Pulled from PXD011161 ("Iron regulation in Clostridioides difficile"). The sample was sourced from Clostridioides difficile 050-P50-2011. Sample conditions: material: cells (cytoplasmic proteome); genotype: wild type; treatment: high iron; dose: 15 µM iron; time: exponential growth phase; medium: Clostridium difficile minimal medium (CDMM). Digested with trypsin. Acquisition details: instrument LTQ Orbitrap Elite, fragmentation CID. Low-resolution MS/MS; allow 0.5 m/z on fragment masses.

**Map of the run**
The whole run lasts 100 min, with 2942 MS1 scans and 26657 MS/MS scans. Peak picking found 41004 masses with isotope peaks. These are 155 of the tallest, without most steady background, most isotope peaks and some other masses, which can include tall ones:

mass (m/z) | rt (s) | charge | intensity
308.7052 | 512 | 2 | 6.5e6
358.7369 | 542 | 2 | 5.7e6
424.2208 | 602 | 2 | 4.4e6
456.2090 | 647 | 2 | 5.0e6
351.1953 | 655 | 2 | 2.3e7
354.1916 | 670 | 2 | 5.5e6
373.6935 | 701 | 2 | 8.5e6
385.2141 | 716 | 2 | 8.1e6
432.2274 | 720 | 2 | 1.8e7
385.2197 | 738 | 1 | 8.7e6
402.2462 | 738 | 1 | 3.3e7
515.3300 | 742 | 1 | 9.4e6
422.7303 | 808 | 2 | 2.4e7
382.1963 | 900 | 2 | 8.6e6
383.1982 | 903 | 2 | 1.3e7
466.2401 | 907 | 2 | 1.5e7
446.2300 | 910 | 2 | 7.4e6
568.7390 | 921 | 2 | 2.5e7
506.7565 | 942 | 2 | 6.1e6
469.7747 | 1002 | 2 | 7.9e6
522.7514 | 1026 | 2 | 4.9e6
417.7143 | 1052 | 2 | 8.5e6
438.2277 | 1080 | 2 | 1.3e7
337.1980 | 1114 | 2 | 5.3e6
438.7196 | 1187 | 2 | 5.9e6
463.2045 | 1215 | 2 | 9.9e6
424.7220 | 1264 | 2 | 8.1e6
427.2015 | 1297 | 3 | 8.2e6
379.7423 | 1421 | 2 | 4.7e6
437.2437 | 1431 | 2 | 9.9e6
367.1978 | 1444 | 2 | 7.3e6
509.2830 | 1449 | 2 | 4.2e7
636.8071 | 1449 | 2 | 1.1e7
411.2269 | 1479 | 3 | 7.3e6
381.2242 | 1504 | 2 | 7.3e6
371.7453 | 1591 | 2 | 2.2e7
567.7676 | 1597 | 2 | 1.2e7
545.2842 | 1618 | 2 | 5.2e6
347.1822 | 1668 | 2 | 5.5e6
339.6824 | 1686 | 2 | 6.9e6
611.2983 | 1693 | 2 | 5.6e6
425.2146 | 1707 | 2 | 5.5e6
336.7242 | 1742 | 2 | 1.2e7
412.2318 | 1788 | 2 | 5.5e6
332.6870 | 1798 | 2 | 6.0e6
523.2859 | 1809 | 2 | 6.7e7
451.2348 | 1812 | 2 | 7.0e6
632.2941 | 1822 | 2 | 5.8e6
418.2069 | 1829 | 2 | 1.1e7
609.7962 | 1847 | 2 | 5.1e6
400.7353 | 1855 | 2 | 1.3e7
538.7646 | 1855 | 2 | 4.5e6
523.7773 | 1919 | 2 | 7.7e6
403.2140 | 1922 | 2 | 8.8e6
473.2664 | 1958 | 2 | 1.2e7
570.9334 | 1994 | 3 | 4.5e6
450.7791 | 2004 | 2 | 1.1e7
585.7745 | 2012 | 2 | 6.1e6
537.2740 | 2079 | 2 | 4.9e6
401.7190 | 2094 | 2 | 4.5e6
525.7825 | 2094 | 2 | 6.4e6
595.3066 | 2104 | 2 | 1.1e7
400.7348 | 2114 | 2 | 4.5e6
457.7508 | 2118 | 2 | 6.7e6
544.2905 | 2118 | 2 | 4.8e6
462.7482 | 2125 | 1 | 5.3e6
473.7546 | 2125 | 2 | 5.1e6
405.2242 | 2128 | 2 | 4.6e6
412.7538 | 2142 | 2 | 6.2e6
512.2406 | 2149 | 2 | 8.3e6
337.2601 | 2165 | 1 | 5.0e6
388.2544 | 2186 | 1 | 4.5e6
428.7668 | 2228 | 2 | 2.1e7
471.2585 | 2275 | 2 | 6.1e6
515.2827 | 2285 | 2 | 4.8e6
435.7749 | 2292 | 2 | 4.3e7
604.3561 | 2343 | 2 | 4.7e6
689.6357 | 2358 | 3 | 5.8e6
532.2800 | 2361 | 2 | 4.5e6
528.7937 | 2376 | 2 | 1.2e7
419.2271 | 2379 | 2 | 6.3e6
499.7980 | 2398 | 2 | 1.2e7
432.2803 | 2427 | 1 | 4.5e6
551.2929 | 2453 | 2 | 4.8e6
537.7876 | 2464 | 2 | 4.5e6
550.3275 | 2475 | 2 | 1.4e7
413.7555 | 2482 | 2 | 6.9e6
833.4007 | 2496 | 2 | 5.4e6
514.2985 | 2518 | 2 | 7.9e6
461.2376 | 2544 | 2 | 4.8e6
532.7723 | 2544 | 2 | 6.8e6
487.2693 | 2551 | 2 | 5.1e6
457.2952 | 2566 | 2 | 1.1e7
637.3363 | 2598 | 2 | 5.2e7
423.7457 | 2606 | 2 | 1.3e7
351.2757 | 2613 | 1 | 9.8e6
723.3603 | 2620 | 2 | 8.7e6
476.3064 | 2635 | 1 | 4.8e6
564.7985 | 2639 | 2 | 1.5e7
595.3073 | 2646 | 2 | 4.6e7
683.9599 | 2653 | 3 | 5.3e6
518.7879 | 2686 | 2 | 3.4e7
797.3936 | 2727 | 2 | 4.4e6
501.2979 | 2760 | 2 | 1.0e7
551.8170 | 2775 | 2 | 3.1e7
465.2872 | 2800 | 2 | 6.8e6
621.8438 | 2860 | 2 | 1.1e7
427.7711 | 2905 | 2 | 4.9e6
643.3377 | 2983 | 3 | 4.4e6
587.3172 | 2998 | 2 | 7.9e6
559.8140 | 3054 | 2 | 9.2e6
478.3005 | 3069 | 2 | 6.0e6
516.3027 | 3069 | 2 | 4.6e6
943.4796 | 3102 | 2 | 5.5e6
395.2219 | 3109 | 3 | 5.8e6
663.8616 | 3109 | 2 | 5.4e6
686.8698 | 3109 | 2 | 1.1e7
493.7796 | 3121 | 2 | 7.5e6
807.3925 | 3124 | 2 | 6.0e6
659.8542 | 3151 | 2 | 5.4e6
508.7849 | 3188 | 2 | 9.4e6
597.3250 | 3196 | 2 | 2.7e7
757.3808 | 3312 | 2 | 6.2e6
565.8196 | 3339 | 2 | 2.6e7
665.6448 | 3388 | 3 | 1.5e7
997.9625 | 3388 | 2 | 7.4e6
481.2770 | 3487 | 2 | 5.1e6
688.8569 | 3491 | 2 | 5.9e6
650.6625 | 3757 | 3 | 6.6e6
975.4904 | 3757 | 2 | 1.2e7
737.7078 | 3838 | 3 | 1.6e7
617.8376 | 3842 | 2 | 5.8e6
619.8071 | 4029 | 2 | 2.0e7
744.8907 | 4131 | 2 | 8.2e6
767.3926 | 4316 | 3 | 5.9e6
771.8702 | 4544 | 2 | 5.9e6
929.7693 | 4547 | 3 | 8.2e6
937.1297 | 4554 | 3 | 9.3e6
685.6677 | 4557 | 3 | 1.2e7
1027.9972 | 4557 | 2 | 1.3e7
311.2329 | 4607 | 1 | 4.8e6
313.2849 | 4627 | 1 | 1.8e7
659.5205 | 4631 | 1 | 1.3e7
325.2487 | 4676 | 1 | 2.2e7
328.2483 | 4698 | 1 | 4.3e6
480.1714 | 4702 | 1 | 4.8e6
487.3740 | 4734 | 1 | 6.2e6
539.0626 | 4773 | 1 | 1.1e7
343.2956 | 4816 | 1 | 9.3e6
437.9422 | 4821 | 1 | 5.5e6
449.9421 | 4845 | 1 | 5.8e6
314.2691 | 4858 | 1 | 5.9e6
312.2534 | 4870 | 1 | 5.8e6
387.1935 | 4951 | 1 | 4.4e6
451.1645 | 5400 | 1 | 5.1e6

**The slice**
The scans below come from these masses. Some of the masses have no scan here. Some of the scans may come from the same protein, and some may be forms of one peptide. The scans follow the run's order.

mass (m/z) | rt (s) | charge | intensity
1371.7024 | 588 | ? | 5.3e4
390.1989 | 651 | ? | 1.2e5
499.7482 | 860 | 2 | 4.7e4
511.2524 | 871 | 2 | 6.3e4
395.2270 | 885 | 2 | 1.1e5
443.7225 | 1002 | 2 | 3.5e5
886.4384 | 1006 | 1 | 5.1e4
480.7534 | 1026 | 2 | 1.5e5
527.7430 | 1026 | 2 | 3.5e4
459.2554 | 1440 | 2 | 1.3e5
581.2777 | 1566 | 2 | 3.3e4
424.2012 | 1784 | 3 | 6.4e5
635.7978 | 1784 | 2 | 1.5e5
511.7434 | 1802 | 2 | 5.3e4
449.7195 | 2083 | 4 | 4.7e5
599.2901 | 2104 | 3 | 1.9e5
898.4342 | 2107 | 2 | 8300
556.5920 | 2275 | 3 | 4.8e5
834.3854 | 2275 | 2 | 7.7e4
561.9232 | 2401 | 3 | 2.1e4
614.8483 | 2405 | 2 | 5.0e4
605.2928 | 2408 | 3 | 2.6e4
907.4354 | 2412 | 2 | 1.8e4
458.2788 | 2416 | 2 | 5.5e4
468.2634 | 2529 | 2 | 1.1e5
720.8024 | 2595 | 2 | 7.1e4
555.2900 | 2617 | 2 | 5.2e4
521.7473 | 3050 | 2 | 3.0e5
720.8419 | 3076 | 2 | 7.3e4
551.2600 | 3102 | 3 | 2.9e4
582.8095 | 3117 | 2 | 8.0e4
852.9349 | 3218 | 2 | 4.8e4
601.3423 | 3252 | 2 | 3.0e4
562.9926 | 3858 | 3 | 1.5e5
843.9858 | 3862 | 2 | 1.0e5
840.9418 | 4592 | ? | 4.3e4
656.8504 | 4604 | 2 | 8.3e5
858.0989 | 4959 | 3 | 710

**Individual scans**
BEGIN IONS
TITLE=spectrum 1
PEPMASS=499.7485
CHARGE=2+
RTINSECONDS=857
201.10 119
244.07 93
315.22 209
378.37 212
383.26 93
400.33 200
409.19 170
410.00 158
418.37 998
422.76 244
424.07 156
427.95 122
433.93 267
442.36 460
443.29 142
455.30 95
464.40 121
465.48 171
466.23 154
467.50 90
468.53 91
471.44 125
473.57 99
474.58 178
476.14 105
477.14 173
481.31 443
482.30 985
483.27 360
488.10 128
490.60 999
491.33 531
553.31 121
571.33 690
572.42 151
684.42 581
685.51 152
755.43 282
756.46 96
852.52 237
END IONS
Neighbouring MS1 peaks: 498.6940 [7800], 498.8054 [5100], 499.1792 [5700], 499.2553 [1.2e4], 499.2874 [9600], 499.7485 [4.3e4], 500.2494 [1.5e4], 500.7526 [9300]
Interpretation: GGEALESAHK
Posterior probability: 99%
From: Copper-exporting P-type ATPase (CD630_21150, Q185Q4)
Annotated peaks:
y4	442.36
y5 +E	571.33
y6 +L	684.42
y7 +A	755.43
y7^2	378.37
y9^2 +GE	471.44
b3 +GGE	244.07
b4 +A	315.22
b9	852.52
y5-18	553.31
a5	400.33
precursor-18^2	490.60
y4 iso1	443.29
y5 iso1	572.42
y6 iso1	685.51
y7 iso1	756.46

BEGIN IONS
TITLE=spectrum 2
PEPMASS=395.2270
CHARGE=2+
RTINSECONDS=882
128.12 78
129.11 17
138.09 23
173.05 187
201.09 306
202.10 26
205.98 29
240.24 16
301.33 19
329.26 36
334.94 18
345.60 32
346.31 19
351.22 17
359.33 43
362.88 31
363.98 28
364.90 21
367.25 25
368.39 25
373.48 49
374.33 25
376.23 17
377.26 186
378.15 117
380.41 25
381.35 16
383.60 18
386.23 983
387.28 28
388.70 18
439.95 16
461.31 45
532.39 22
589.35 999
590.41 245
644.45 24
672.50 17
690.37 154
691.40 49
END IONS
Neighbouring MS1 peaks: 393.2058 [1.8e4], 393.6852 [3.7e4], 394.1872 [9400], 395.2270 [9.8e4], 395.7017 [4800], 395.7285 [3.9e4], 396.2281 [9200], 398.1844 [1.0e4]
Interpretation: VTGASINK
Posterior probability: 99%
From: Copper-exporting P-type ATPase (CD630_21150, Q185Q4)
Annotated peaks:
y4	461.31
y5 +A	532.39
y6 +G	589.35
y7 +T	690.37
b2 +VT	201.09
b4 +GA	329.26
a2	173.05
precursor-18^2	386.23
y6 iso1	590.41
y7 iso1	691.40

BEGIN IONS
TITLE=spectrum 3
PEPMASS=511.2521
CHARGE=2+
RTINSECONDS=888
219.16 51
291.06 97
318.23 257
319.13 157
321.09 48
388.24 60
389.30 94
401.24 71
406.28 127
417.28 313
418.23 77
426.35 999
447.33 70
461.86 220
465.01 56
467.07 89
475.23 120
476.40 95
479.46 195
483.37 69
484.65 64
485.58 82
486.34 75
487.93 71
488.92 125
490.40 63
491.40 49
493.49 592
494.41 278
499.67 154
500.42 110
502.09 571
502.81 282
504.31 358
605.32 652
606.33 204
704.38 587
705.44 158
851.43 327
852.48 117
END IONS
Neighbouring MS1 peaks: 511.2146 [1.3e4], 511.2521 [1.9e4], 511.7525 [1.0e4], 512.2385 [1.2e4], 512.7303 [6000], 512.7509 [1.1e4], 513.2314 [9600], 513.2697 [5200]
Interpretation: VAM(ox)VTGDNAK
Posterior probability: 99%
From: Copper-exporting P-type ATPase (CD630_21150, Q185Q4)
Annotated peaks:
y4	447.33
y5 +G	504.31
y6 +T	605.32
y7 +V	704.38
y8 +M(ox)	851.43
y8^2	426.35
y9^2 +A	461.86
b3 +VAM(ox)	318.23
b4 +V	417.28
a4	389.30
a5	490.40
precursor-18^2	502.09
b4 iso1	418.23
y6 iso1	606.33
y7 iso1	705.44
y8 iso1	852.48

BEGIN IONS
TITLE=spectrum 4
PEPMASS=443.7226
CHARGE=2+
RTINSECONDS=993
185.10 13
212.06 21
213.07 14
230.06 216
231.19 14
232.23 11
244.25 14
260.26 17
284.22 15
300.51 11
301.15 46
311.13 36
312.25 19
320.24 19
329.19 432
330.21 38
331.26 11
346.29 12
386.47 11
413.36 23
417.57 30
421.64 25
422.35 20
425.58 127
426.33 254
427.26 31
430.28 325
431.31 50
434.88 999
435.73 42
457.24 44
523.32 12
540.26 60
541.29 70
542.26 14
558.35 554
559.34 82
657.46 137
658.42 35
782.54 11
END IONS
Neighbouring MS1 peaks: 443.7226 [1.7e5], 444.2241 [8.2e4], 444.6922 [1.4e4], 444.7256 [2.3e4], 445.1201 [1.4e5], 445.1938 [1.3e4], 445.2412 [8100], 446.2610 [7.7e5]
Interpretation: DNVQTPGR
Posterior probability: 99%
From: PTS system, IIabc component (BN1095_650002, A0A069AKD8)
Annotated peaks:
y4	430.28
y5 +Q	558.35
y6 +V	657.46
b2 +DN	230.06
b4 +VQ	457.24
y4-17	413.36
b2-18	212.06
b3-18	311.13
a3	301.15
y3 or b3	329.19
precursor-18^2	434.88
y4 iso1	431.31
y5 iso1	559.34
y6 iso1	658.42

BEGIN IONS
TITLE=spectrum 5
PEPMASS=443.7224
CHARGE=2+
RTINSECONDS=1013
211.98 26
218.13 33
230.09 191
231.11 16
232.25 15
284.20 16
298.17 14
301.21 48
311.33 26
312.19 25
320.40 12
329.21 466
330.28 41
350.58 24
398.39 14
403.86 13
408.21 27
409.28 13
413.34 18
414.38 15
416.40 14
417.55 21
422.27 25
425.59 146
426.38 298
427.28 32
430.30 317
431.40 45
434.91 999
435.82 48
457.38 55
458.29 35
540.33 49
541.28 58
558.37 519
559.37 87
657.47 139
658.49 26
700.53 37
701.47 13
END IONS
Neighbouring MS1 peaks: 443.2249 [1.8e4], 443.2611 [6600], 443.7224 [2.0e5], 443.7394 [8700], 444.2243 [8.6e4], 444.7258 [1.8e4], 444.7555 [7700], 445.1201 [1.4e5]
The same precursor as scan 4 and at about the same time. The peaks in common include that scan's b2, b4, y4, y5 and y6.
Interpretation: DNVQTPGR
Posterior probability: 99%
From: PTS system, IIabc component (BN1095_650002, A0A069AKD8)
Annotated peaks:
y4	430.30
y5 +Q	558.37
y6 +V	657.47
b2 +DN	230.09
b4 +VQ	457.38
a3	301.21
y3 or b3	329.21
precursor-18^2	434.91
y4 iso1	431.40
y5 iso1	559.37
y6 iso1	658.49

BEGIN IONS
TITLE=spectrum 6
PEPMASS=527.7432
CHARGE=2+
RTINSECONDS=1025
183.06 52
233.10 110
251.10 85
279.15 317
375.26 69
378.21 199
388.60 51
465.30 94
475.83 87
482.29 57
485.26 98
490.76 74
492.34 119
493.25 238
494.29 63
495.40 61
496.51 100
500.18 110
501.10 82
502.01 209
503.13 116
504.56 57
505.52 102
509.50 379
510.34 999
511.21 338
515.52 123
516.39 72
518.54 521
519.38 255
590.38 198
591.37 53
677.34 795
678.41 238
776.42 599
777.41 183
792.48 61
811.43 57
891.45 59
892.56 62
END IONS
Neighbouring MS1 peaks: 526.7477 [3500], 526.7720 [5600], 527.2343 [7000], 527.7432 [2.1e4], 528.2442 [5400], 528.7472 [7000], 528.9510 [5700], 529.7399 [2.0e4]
Interpretation: YDVSSQNNK
Posterior probability: 99%
From: DUF2140 domain-containing protein (KRQ00_000205, A0A9P3WTL4)
Annotated peaks:
y3 +NNK	375.26
y5 +SQ	590.38
y6 +S	677.34
y7 +V	776.42
b2 +YD	279.15
b3 +V	378.21
b4 +S	465.30
y4-18	485.26
a2	251.10
precursor-18^2	518.54
y5 iso1	591.37
y6 iso1	678.41
y7 iso1	777.41

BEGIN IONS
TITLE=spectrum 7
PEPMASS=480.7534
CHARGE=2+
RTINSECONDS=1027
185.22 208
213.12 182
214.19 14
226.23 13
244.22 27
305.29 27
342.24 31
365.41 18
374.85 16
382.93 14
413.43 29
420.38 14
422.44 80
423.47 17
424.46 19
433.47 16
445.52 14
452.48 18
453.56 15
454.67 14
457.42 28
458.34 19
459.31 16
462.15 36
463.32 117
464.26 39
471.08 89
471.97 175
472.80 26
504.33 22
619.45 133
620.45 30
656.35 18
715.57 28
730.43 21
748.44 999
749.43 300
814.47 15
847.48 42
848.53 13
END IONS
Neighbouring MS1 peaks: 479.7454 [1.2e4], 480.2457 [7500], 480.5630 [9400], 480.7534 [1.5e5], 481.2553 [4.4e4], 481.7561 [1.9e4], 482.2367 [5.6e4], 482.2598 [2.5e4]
Interpretation: LVEDAQGTK
Posterior probability: 99%
From: Copper-exporting P-type ATPase (CD630_21150, Q185Q4)
Annotated peaks:
y3 +GTK	305.29
y5 +AQ	504.33
y6 +D	619.45
y7 +E	748.44
y8 +V	847.48
b2 +LV	213.12
b3 +E	342.24
b4 +D	457.42
b6 +AQ	656.35
b8 +GT	814.47
y7-18	730.43
a2	185.22
precursor-18^2	471.97
y6 iso1	620.45
y7 iso1	749.43
y8 iso1	848.53

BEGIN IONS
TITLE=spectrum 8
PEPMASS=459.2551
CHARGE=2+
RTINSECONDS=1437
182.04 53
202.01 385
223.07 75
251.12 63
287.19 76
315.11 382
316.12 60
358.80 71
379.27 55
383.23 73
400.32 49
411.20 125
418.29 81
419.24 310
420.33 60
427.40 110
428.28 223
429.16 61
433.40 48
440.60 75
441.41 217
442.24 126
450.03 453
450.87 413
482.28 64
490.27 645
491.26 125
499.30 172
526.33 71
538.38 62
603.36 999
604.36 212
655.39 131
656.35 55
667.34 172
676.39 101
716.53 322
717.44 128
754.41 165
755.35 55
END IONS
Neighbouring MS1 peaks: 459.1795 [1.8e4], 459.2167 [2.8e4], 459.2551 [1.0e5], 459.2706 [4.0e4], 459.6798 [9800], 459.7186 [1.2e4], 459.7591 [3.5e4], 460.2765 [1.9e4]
Interpretation: SNLLASQGK
Posterior probability: 50%
Next best: SNILASQGK, probability 50%
From: Copper-exporting P-type ATPase (CD630_21150, Q185Q4)
Annotated peaks for the first candidate:
y4	419.24
y5 +A	490.27
y6 +L	603.36
y7 +L	716.53
y7^2	358.80
b2 +SN	202.01
b3 +L	315.11
b4 +L	428.28
b5 +A	499.30
b4-17	411.20
b5-17	482.28
b8-17	754.41
a3	287.19
a4	400.32
precursor-18^2	450.03
y4 iso1	420.33
b4 iso1	429.16
y5 iso1	491.26
y6 iso1	604.36
y7 iso1	717.44
b8-17 iso1	755.35

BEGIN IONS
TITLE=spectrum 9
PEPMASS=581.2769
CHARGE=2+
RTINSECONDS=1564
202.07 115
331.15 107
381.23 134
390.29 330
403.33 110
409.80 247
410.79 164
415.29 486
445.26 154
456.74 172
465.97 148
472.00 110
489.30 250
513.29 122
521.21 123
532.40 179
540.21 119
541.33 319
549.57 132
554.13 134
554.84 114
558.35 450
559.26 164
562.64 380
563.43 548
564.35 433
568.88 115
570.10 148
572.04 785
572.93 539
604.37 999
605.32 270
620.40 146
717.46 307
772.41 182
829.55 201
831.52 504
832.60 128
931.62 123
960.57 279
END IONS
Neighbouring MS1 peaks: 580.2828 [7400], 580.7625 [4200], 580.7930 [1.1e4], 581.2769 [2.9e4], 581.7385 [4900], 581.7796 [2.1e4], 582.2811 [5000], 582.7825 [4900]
Interpretation: SNENIDVNTR
Posterior probability: 99%
From: histidine kinase (CD630_26370, Q182X0)
Annotated peaks:
y3 +NTR	390.29
y4 +V	489.30
y5 +D	604.37
y6 +I	717.46
y7 +N	831.52
y8 +E	960.57
b2 +SN	202.07
b3 +E	331.15
b4 +N	445.26
b5 +I	558.35
b7 +DV	772.41
y8-18^2	472.00
b5-17	541.33
precursor-18^2	572.04
b5 iso1	559.26
y5 iso1	605.32
y7 iso1	832.60

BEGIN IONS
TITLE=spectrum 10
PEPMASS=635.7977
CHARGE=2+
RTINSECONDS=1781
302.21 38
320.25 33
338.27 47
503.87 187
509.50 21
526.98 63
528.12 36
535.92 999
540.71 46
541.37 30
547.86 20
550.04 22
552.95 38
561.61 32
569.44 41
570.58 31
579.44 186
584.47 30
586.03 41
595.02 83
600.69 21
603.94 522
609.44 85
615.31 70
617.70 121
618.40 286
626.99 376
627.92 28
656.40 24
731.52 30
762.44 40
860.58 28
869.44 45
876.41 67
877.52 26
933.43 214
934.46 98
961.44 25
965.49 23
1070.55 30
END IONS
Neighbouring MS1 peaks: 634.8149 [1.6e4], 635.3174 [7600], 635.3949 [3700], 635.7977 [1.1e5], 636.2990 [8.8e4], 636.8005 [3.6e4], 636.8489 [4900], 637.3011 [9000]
Interpretation: LSHGNFSYM(ox)AK
Posterior probability: 99%
From: PTS system, IIabc component (BN1095_650002, A0A069AKD8)
Annotated peaks:
y5	615.31
y6 +F	762.44
y7 +N	876.41
y8 +G	933.43
y9 +H	1070.55
y9^2	535.92
y10^2 +S	579.44
b3 +LSH	338.27
b6 +GNF	656.40
b3-18	320.25
precursor-18^2	626.99
y7 iso1	877.52
y8 iso1	934.46

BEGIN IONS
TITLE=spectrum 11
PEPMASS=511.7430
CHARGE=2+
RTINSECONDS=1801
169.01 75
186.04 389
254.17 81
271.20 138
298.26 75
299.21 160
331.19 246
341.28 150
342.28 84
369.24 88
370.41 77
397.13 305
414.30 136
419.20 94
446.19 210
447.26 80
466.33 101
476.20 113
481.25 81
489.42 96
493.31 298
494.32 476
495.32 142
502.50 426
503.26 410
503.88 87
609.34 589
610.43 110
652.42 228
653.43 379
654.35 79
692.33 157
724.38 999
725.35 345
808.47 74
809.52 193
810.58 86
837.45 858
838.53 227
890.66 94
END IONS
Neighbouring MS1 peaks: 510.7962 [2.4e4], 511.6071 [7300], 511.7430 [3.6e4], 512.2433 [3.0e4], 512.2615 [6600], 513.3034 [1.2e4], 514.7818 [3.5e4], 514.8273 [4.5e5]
Interpretation: ANIDYDPSK
Posterior probability: 99%
From: Copper-exporting P-type ATPase (CD630_21150, Q185Q4)
Annotated peaks:
y3 +PSK	331.19
y4 +D	446.19
y5 +Y	609.34
y6 +D	724.38
y7 +I	837.45
y7^2	419.20
y8^2 +N	476.20
b2 +AN	186.04
b3 +I	299.21
b4 +D	414.30
b6 +YD	692.33
b2-17	169.01
a3	271.20
precursor-18^2	502.50
y4 iso1	447.26
y5 iso1	610.43
y6 iso1	725.35
y7 iso1	838.53

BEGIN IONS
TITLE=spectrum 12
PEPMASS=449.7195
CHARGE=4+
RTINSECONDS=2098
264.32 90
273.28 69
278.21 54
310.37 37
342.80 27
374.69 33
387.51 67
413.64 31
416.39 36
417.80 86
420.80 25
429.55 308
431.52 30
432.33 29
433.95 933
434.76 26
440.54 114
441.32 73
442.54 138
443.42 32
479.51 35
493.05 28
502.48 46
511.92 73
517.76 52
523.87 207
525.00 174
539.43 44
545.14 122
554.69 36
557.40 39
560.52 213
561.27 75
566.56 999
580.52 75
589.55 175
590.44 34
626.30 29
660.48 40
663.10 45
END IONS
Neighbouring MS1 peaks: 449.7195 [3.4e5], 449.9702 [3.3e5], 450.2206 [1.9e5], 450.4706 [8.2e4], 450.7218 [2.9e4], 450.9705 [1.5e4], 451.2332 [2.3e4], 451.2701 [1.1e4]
Interpretation: VKDEM(ox)EM(ox)QLDELRK
Posterior probability: 99%
From: PTS system, IIabc component (BN1095_650002, A0A069AKD8)
Annotated peaks:
y3 +LRK	416.39
y4 +E	545.14
y5 +D	660.48
y9^2	589.55
y12^3 +DEM(ox)	523.87
y13^3 +K	566.56
y10^3 or y7-18^2	442.54

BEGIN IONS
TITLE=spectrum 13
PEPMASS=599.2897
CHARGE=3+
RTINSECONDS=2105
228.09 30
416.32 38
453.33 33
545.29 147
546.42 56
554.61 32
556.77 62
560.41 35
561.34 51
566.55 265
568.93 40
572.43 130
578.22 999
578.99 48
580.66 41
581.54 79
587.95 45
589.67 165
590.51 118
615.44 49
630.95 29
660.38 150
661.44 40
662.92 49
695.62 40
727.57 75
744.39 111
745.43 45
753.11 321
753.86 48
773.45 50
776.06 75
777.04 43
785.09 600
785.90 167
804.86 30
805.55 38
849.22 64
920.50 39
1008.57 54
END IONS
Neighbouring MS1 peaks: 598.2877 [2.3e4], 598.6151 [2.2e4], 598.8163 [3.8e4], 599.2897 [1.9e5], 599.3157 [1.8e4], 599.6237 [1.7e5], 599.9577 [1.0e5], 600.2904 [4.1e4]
The same neutral mass as scan 12, at another charge and at about the same time. Recurring here: scan 12's y3, y4, y5, y9^2 and y13^3.
Interpretation: VKDEM(ox)EM(ox)QLDELRK
Posterior probability: 99%
From: PTS system, IIabc component (BN1095_650002, A0A069AKD8)
Annotated peaks:
y3 +LRK	416.32
y4 +E	545.29
y5 +D	660.38
y6 +L	773.45
y9^2 +EM(ox)Q	589.67
y10^2 +M(ox)	662.92
y11^2 +E	727.57
y12^2 +D	785.09
y13^3 +K	566.55
b2 +VK	228.09
b9^2	568.93
y4 iso1	546.42
y5 iso1	661.44

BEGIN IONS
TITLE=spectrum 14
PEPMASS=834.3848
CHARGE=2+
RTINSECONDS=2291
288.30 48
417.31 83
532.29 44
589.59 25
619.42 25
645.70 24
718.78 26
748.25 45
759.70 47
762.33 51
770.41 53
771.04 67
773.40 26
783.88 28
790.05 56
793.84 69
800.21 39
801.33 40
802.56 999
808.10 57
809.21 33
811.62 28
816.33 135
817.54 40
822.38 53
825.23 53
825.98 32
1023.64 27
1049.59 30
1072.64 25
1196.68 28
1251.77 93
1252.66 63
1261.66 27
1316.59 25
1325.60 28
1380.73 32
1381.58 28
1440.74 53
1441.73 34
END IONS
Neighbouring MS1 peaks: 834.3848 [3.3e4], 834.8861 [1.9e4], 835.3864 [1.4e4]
Relative to scan 13, the neutral mass is about 128.09 Da lighter. Moved by the same mass: that scan's y3 to 288.30 (y2 here), y4 to 417.31 (y3 here), y5 to 532.29 (y4 here).
Interpretation: VKDEM(ox)EM(ox)QLDELR
Posterior probability: 99%
From: PTS system, IIabc component (BN1095_650002, A0A069AKD8)
Annotated peaks:
y2 +LR	288.30
y3 +E	417.31
y4 +D	532.29
y6 +QL	773.40
y8 +EM(ox)	1049.59
y9 +M(ox)	1196.68
y10 +E	1325.60
y11 +D	1440.74
b5	619.42
b6 +E	748.25
b8 +M(ox)Q	1023.64
b10 +LD	1251.77
b11 +E	1380.73
b10 iso1	1252.66
b11 iso1	1381.58
y11 iso1	1441.73

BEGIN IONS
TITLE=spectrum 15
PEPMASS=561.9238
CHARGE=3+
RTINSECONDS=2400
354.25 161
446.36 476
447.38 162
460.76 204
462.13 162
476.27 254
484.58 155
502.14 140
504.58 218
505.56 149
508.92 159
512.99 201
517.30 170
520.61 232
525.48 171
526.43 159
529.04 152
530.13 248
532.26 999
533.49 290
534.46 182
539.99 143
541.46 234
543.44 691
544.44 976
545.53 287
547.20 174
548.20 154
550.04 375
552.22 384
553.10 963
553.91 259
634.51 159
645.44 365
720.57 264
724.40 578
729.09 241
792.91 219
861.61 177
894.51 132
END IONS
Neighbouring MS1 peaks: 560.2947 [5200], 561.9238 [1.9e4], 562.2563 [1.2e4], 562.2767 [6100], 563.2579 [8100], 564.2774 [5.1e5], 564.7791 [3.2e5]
Interpretation: VKDEM(diox)EM(ox)QLDELR
Posterior probability: 80%
From: PTS system, IIabc component (BN1095_650002, A0A069AKD8), if the peptide is right
Annotated peaks:
y4	532.26
y5 +L	645.44
y7^2 +M(ox)Q	460.76
y8^2 +E	525.48
y11^2 +DEM(diox)	729.09
y12^2 +K	792.91
b10^2	634.51

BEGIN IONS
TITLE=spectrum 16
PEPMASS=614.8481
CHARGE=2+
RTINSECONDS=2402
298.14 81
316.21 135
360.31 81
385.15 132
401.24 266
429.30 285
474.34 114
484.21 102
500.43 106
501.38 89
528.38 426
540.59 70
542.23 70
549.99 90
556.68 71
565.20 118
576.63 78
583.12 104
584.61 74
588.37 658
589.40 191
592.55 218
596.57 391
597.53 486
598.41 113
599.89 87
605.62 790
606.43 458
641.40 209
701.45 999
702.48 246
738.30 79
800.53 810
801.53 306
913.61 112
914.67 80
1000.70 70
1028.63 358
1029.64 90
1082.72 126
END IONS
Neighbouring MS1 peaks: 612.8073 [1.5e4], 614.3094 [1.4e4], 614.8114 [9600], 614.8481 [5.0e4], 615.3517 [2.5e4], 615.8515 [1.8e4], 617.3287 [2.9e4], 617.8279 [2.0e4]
Interpretation: VTDIVLNNNVK
Posterior probability: 99%
From: Copper-exporting P-type ATPase (CD630_21150, Q185Q4)
Annotated peaks:
y3 +NVK	360.31
y4 +N	474.34
y5 +N	588.37
y6 +L	701.45
y7 +V	800.53
y8 +I	913.61
y9 +D	1028.63
b3 +VTD	316.21
b4 +I	429.30
b5 +V	528.38
b6 +L	641.40
b10	1082.72
b3-18	298.14
precursor-18^2	605.62
y5 iso1	589.40
y6 iso1	702.48
y7 iso1	801.53
y8 iso1	914.67
y9 iso1	1029.64

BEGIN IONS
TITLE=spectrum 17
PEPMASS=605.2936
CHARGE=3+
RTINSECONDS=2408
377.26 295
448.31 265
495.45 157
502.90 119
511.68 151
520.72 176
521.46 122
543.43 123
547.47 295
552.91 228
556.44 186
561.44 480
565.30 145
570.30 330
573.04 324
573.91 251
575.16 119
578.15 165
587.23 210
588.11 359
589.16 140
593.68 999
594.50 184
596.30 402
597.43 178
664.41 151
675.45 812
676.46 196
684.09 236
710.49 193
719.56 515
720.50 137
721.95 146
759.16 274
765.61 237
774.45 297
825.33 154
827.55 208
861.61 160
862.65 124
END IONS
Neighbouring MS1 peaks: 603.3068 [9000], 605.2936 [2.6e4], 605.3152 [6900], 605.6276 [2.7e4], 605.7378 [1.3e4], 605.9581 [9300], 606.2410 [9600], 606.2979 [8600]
Interpretation: KM(ox)DGVYDQSVNIATEK
Posterior probability: 99%
From: Copper-exporting P-type ATPase (CD630_21150, Q185Q4)
Annotated peaks:
y3 +TEK	377.26
y5 +IA	561.44
y6 +N	675.45
y7 +V	774.45
y8 +S	861.61
y9^2 +Q	495.45
y10^2 +D	552.91
b9^2	520.72
b10^2 +V	570.30
b13^2 +NIA	719.56
y5-18	543.43
y4 or b4	448.31
y12^2 or b12^2	684.09
b6 or b13-18^2	710.49
y6 iso1	676.46

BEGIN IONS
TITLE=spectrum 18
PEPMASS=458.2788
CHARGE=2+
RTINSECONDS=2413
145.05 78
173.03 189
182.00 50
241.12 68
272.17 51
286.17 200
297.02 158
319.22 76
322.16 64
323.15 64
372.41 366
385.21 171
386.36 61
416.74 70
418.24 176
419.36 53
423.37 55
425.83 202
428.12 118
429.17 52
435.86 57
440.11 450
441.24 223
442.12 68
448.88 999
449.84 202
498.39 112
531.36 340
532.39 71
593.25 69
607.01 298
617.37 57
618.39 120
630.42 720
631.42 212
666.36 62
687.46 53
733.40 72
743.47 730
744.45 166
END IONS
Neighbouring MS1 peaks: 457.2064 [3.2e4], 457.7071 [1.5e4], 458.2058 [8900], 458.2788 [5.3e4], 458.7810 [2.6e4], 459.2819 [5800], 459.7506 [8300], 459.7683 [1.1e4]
Interpretation: TAIVLVDGK
Posterior probability: 99%
From: Copper-exporting P-type ATPase (CD630_21150, Q185Q4)
Annotated peaks:
y3 +DGK	319.22
y4 +V	418.24
y5 +L	531.36
y6 +V	630.42
y7 +I	743.47
y7^2	372.41
b2 +TA	173.03
b3 +I	286.17
b4 +V	385.21
b5 +L	498.39
a2	145.05
precursor-18^2	448.88
b4 iso1	386.36
y4 iso1	419.36
y5 iso1	532.39
y6 iso1	631.42
y7 iso1	744.45

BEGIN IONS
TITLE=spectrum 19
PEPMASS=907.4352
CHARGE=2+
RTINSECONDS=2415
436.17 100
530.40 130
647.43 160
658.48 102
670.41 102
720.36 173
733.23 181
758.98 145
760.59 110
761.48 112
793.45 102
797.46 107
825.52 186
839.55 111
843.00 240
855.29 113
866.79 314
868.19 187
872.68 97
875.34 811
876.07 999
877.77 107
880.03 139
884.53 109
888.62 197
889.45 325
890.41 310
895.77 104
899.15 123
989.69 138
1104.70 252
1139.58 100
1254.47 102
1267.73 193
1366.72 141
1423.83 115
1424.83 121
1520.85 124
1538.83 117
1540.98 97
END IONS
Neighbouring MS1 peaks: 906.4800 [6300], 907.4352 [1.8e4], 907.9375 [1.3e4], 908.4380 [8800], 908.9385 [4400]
Interpretation: KM(ox)DGVYDQSVNIATEK
Posterior probability: 99%
From: Copper-exporting P-type ATPase (CD630_21150, Q185Q4)
Annotated peaks:
y9	989.69
y10 +D	1104.70
y11 +Y	1267.73
y13 +GV	1423.83
b7	825.52
b10 +QSV	1139.58
y6-17	658.48
b5-17	530.40
a7	797.46
b12 or y12	1366.72
b14-18 or y14-18	1520.85
y14 or b14	1538.83
y13 iso1	1424.83

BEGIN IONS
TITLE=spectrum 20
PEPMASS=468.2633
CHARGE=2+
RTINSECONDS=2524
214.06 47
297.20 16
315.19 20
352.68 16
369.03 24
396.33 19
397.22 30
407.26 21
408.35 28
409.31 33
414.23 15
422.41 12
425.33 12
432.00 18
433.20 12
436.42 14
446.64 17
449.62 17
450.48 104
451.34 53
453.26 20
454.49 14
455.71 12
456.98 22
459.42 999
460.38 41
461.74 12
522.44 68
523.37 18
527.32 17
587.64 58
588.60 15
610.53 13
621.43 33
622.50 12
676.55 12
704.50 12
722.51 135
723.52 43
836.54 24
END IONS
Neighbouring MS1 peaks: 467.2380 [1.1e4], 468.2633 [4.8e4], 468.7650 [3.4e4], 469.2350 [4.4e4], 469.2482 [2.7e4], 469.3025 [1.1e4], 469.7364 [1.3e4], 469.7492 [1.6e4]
Interpretation: VNTVIFDK
Posterior probability: 99%
From: Copper-exporting P-type ATPase (CD630_21150, Q185Q4)
Annotated peaks:
y3 +FDK	409.31
y4 +I	522.44
y5 +V	621.43
y6 +T	722.51
y7 +N	836.54
b2 +VN	214.06
b3 +T	315.19
b4-17	397.22
precursor-18^2	459.42
y4 iso1	523.37
y5 iso1	622.50
y6 iso1	723.52

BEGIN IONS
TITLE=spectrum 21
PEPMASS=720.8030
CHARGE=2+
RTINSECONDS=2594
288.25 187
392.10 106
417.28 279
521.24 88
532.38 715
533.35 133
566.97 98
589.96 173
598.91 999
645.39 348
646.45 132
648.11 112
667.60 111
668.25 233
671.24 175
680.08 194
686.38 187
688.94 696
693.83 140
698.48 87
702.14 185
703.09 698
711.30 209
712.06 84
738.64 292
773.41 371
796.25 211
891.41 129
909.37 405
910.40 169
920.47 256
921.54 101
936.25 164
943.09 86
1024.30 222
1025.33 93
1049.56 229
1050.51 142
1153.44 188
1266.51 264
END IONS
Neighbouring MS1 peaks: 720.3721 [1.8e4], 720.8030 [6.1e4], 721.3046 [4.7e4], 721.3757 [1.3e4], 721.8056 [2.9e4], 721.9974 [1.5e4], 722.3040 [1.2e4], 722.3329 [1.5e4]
Compared with scan 14, this peptide measures about 227.16 Da lighter. Recurring here: that scan's y2, y3, y4, y6 and y8. Shifted by that mass: scan 14's b5 to 392.10 (b3 here), b6 to 521.24 (b4 here), b8 to 796.25 (b6 here), b10 to 1024.30 (b8 here), b11 to 1153.44 (b9 here).
Interpretation: DEM(ox)EM(ox)QLDELR
Posterior probability: 99%
From: PTS system, IIabc component (BN1095_650002, A0A069AKD8)
Annotated peaks:
y2 +LR	288.25
y3 +E	417.28
y4 +D	532.38
y5 +L	645.39
y6 +Q	773.41
y7 +M(ox)	920.47
y8 +E	1049.56
y9^2 +M(ox)	598.91
b3 +DEM(ox)	392.10
b4 +E	521.24
b5 +M(ox)	668.25
b6 +Q	796.25
b7 +L	909.37
b8 +D	1024.30
b9 +E	1153.44
b10 +L	1266.51
y9-18^2	589.96
b7-18	891.41
y4 iso1	533.35
y5 iso1	646.45
b7 iso1	910.40
y7 iso1	921.54
b8 iso1	1025.33
y8 iso1	1050.51

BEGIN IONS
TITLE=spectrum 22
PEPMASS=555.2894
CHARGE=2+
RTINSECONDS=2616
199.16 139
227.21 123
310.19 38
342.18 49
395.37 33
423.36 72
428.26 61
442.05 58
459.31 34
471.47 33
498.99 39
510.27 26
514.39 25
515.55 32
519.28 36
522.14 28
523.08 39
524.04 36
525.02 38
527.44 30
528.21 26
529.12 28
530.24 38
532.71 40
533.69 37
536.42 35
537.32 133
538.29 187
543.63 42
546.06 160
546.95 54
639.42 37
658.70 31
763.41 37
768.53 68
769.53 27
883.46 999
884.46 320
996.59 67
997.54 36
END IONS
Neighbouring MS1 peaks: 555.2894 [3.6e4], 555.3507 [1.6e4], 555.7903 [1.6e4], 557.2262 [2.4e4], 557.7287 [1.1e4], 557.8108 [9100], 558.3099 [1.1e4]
Interpretation: IIDEEYLSK
Posterior probability: 99%
From: DUF2140 domain-containing protein (KRQ00_000205, A0A9P3WTL4)
Annotated peaks:
y4	510.27
y5 +E	639.42
y6 +E	768.53
y7 +D	883.46
y8 +I	996.59
y8^2	498.99
b2 +II	227.21
b3 +D	342.18
b6 +EEY	763.41
a2	199.16
precursor-18^2	546.06
y6 iso1	769.53
y7 iso1	884.46
y8 iso1	997.54

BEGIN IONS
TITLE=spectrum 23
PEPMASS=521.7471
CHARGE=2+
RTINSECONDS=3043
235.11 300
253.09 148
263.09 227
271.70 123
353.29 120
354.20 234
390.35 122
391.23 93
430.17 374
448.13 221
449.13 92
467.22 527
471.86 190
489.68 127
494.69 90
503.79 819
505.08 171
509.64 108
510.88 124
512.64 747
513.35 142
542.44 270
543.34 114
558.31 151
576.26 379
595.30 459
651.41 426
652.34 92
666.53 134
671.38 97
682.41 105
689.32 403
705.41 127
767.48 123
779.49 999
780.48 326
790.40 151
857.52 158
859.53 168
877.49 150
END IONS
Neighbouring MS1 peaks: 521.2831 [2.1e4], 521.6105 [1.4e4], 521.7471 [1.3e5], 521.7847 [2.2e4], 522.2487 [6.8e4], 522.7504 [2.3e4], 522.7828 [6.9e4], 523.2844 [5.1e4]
Interpretation: GAM(ox)TAGALTSF
Posterior probability: 99%
From: PTS system, IIabc component (BN1095_650002, A0A069AKD8)
Annotated peaks:
y2 +SF	253.09
y3 +T	354.20
y4 +L	467.22
y6 +GA	595.30
y8 +TA	767.48
b5	448.13
b6 +G	505.08
b7 +A	576.26
b8 +L	689.32
b9 +T	790.40
b10 +S	877.49
y2-18	235.11
b5-18	430.17
b7-18	558.31
b8-18	671.38
precursor-18^2	512.64
b5 iso1	449.13

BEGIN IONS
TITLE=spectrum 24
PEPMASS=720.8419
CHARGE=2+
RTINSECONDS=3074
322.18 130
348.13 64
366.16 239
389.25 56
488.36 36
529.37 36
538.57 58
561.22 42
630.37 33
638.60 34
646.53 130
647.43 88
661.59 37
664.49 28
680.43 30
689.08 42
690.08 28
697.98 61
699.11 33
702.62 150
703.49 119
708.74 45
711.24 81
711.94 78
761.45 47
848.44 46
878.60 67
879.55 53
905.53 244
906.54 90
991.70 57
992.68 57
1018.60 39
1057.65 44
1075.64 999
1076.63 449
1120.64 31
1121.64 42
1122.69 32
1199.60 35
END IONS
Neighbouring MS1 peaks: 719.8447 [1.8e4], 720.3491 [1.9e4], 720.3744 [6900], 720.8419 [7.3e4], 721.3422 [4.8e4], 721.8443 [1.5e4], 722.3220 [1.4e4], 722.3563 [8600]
Interpretation: unknown

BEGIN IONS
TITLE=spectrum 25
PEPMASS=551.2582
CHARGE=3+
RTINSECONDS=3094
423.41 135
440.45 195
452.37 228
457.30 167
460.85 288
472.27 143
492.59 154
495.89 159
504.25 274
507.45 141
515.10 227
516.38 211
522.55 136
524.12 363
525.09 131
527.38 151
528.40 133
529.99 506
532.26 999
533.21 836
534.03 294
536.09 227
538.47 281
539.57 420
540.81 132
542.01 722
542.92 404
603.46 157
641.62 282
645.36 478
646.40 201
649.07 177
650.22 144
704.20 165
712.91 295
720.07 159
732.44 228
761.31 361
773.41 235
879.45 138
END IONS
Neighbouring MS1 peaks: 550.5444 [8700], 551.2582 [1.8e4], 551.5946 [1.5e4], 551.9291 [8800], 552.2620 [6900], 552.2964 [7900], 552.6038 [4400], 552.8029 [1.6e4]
Against scan 14, this peptide measures about 16.00 Da lighter. Shared peaks include scan 14's y4 and y6. Shifted by that mass: scan 14's b5 to 603.46, b6 to 732.44.
Interpretation: VKDEMEM(ox)QLDELR
Posterior probability: 98%
From: PTS system, IIabc component (BN1095_650002, A0A069AKD8)
Annotated peaks:
y4	532.26
y5 +L	645.36
y6 +Q	773.41
y7^2 +M(ox)	460.85
y11^2	712.91
b4	472.27
b5 +M	603.46
b6 +E	732.44
b7 +M(ox)	879.45
b7^2	440.45
b8^2 +Q	504.25
y5 iso1	646.40

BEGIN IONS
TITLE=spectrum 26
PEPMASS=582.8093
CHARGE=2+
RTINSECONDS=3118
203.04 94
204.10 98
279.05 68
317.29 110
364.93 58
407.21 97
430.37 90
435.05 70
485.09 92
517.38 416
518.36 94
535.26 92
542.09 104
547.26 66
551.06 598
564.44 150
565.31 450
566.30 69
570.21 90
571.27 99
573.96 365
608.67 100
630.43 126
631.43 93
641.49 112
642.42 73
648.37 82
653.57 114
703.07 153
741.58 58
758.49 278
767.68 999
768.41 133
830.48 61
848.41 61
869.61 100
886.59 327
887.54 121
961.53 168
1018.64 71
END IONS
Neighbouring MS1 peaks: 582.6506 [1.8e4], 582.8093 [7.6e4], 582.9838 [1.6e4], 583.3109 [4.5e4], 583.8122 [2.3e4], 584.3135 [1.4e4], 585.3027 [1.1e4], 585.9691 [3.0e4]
Interpretation: M(ox)MQQLSLLGK
Posterior probability: 55%
Next best: MM(ox)QQLSLLGK, probability 45%
From: PTS system, IIabc component (BN1095_650002, A0A069AKD8)
Annotated peaks for the first candidate:
y2 +GK	204.10
y3 +L	317.29
y4 +L	430.37
y5 +S	517.38
y6 +L	630.43
y7 +Q	758.49
y8 +Q	886.59
b2 +M(ox)M	279.05
b3 +Q	407.21
b4 +Q	535.26
b5 +L	648.37
b7 +SL	848.41
b8 +L	961.53
b9 +G	1018.64
y7-17	741.58
y8-17	869.61
y8-18^2	435.05
b7-18	830.48
precursor-18^2	573.96
y5 iso1	518.36
y8 iso1	887.54

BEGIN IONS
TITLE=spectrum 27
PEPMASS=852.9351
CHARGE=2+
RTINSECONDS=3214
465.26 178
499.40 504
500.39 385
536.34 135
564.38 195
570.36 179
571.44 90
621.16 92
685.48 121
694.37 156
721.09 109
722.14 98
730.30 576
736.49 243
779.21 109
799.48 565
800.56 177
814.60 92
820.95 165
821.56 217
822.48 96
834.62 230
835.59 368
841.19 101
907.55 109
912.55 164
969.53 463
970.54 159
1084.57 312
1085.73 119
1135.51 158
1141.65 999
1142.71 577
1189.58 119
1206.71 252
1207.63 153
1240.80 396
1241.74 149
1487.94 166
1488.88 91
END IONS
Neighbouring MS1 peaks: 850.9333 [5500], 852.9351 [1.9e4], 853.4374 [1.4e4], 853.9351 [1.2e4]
Interpretation: FVAM(ox)VGDGINDAPALAK
Posterior probability: 99%
From: Copper-exporting P-type ATPase (CD630_21150, Q185Q4)
Annotated peaks:
y5	499.40
y6 +A	570.36
y7 +D	685.48
y8 +N	799.48
y9 +I	912.55
y10 +G	969.53
y11 +D	1084.57
y12 +G	1141.65
y13 +V	1240.80
y14^2 +M(ox)	694.37
y15^2 +A	730.30
b4	465.26
b5 +V	564.38
b7 +GD	736.49
b11	1135.51
b12 +A	1206.71
b15 +PAL	1487.94
y15-18^2	721.09
b12-17	1189.58
a5	536.34
b6 or y13^2	621.16
y6 iso1	571.44
y8 iso1	800.56
y10 iso1	970.54
y11 iso1	1085.73
y12 iso1	1142.71
b12 iso1	1207.63
y13 iso1	1241.74
b15 iso1	1488.88

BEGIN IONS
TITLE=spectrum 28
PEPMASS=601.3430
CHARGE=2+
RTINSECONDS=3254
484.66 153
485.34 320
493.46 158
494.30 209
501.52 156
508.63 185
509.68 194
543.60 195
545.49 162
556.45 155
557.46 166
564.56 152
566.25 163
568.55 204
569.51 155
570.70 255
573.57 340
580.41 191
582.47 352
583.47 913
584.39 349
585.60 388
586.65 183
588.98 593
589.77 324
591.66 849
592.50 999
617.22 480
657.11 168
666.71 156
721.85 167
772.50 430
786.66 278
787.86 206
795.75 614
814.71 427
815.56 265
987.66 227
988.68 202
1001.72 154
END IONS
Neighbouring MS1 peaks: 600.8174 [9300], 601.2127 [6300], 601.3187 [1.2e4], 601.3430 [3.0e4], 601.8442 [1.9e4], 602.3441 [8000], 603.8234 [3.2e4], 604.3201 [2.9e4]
Interpretation: DVGGTGLGLAITK
Posterior probability: 90%
From: histidine kinase (CD630_26370, Q182X0)
Annotated peaks:
y5	545.49
y8 +GLG	772.50
y11 +GGT	987.66
y11^2	494.30
precursor-18^2	592.50

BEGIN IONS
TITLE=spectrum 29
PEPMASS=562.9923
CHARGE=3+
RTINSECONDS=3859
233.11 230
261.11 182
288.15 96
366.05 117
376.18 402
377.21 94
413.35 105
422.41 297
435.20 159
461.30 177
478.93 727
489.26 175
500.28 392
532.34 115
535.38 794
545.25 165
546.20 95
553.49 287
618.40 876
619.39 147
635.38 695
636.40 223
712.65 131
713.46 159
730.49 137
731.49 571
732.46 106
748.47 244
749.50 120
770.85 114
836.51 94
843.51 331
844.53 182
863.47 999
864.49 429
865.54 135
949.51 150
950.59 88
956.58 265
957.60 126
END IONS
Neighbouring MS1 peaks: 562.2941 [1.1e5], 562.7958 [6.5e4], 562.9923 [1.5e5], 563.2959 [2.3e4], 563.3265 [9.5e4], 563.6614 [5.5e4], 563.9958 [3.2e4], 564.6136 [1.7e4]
Interpretation: LSNTSVQIIIGTDVVK
Posterior probability: 90%
From: PTS system, IIabc component (BN1095_650002, A0A069AKD8)
Annotated peaks:
y6	618.40
y7 +I	731.49
b7	730.49
b8 +I	843.51
b8^2	422.41
b9 +I	956.58
b9^2	478.93
b10^2 +I	535.38
b15^2	770.85
b8-18^2	413.35
b14-18^2	712.65
y7-18 or b7-17	713.46
y6 iso1	619.39
y7 iso1	732.46

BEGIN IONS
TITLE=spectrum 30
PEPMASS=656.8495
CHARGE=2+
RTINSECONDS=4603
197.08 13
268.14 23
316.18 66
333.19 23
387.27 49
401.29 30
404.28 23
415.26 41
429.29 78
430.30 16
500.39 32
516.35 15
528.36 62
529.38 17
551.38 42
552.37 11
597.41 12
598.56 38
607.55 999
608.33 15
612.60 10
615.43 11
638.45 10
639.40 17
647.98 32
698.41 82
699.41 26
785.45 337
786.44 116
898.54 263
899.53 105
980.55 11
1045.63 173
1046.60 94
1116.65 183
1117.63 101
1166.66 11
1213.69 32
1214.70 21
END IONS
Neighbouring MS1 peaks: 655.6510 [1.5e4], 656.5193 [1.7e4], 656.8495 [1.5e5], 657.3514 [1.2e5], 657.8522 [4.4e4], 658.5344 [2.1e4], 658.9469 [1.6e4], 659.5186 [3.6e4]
Interpretation: VPAFLSFFAGEK
Posterior probability: 99%
From: PTS system, IIabc component (BN1095_650002, A0A069AKD8)
Annotated peaks:
y3 +GEK	333.19
y4 +A	404.28
y5 +F	551.38
y6 +F	698.41
y7 +S	785.45
y8 +L	898.54
y9 +F	1045.63
y10 +A	1116.65
y11 +P	1213.69
y11^2	607.55
b3 +VPA	268.14
b4 +F	415.26
b5 +L	528.36
b6 +S	615.43
b9 +FFA	980.55
b11 +GE	1166.66
y3-17	316.18
b6-18	597.41
a5	500.39
precursor-18^2	647.98
b5 iso1	529.38
y5 iso1	552.37
y6 iso1	699.41
y7 iso1	786.44
y8 iso1	899.53
y9 iso1	1046.60
y10 iso1	1117.63
y11 iso1	1214.70

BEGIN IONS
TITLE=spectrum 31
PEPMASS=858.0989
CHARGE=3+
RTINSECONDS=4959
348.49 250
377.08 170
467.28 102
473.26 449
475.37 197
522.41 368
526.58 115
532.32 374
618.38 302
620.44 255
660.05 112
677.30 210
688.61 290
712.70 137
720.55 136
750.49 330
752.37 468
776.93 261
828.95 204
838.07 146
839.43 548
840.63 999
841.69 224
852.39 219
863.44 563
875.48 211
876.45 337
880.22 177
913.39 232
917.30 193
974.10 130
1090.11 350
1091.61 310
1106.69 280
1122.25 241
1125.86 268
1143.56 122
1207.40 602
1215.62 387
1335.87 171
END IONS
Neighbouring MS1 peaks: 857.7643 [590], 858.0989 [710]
Interpretation: unassigned

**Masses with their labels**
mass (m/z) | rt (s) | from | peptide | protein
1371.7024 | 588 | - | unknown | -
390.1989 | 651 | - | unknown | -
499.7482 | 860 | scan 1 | GGEALESAHK | Copper-exporting P-type ATPase (Q185Q4)
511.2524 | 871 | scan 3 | VAM(ox)VTGDNAK | Copper-exporting P-type ATPase (Q185Q4)
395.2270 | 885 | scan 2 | VTGASINK | Copper-exporting P-type ATPase (Q185Q4)
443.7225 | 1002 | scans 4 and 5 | DNVQTPGR | PTS system, IIabc component (A0A069AKD8)
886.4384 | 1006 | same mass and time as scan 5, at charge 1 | DNVQTPGR | PTS system, IIabc component (A0A069AKD8)
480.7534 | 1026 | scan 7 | LVEDAQGTK | Copper-exporting P-type ATPase (Q185Q4)
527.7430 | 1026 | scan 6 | YDVSSQNNK | DUF2140 domain-containing protein (A0A9P3WTL4)
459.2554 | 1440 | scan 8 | SNLLASQGK (I or L uncertain) | Copper-exporting P-type ATPase (Q185Q4)
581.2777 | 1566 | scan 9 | SNENIDVNTR | histidine kinase (Q182X0)
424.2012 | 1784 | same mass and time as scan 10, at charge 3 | LSHGNFSYM(ox)AK | PTS system, IIabc component (A0A069AKD8)
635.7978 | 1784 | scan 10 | LSHGNFSYM(ox)AK | PTS system, IIabc component (A0A069AKD8)
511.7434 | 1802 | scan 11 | ANIDYDPSK | Copper-exporting P-type ATPase (Q185Q4)
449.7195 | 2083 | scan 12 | VKDEM(ox)EM(ox)QLDELRK | PTS system, IIabc component (A0A069AKD8)
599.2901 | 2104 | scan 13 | VKDEM(ox)EM(ox)QLDELRK | PTS system, IIabc component (A0A069AKD8)
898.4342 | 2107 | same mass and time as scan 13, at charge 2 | VKDEM(ox)EM(ox)QLDELRK | PTS system, IIabc component (A0A069AKD8)
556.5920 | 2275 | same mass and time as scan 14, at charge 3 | VKDEM(ox)EM(ox)QLDELR | PTS system, IIabc component (A0A069AKD8)
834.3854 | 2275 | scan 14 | VKDEM(ox)EM(ox)QLDELR | PTS system, IIabc component (A0A069AKD8)
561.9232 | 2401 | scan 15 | VKDEM(diox)EM(ox)QLDELR (uncertain) | PTS system, IIabc component (A0A069AKD8), if the peptide is right
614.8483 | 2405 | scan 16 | VTDIVLNNNVK | Copper-exporting P-type ATPase (Q185Q4)
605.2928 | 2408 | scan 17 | KM(ox)DGVYDQSVNIATEK | Copper-exporting P-type ATPase (Q185Q4)
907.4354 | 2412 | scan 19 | KM(ox)DGVYDQSVNIATEK | Copper-exporting P-type ATPase (Q185Q4)
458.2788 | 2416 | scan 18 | TAIVLVDGK | Copper-exporting P-type ATPase (Q185Q4)
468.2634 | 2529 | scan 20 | VNTVIFDK | Copper-exporting P-type ATPase (Q185Q4)
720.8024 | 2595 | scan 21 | DEM(ox)EM(ox)QLDELR | PTS system, IIabc component (A0A069AKD8)
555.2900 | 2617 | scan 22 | IIDEEYLSK | DUF2140 domain-containing protein (A0A9P3WTL4)
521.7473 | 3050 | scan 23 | GAM(ox)TAGALTSF | PTS system, IIabc component (A0A069AKD8)
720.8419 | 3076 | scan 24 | unknown | -
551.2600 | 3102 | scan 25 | VKDEMEM(ox)QLDELR | PTS system, IIabc component (A0A069AKD8)
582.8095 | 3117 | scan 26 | M(ox)MQQLSLLGK (site uncertain) | PTS system, IIabc component (A0A069AKD8)
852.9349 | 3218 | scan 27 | FVAM(ox)VGDGINDAPALAK | Copper-exporting P-type ATPase (Q185Q4)
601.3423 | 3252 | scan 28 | DVGGTGLGLAITK | histidine kinase (Q182X0)
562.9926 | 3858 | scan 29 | LSNTSVQIIIGTDVVK | PTS system, IIabc component (A0A069AKD8)
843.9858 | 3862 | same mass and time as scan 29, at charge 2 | LSNTSVQIIIGTDVVK | PTS system, IIabc component (A0A069AKD8)
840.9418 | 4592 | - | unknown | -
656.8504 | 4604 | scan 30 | VPAFLSFFAGEK | PTS system, IIabc component (A0A069AKD8)
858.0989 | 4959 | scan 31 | unknown | -

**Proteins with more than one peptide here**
- Scans 1, 2, 3, 7, 8, 11, 16, 17, 18, 19, 20 and 27: 11 peptides of Copper-exporting P-type ATPase (CD630_21150, Q185Q4). These scans cover residues 30-45, 118-126, 320-328, 384-391, 414-422, 502-519, 530-540, 619-627, 666-675 and 711-727 of its 833 residues.
- Scans 4, 5, 10, 12, 13, 14, 21, 23, 25, 26, 29 and 30: 9 peptides of PTS system, IIabc component (BN1095_650002, A0A069AKD8). These scans cover residues 8-17, 126-137, 268-278, 365-372, 391-401 and 449-478 of its 482 residues. Scan 15 may belong here too.
- Scans 6 and 22: 2 peptides of DUF2140 domain-containing protein (KRQ00_000205, A0A9P3WTL4). These scans cover residues 32-49 of its 237 residues.
- Scans 9 and 28: 2 peptides of histidine kinase (CD630_26370, Q182X0). These scans cover residues 230-239 and 384-396 of its 429 residues.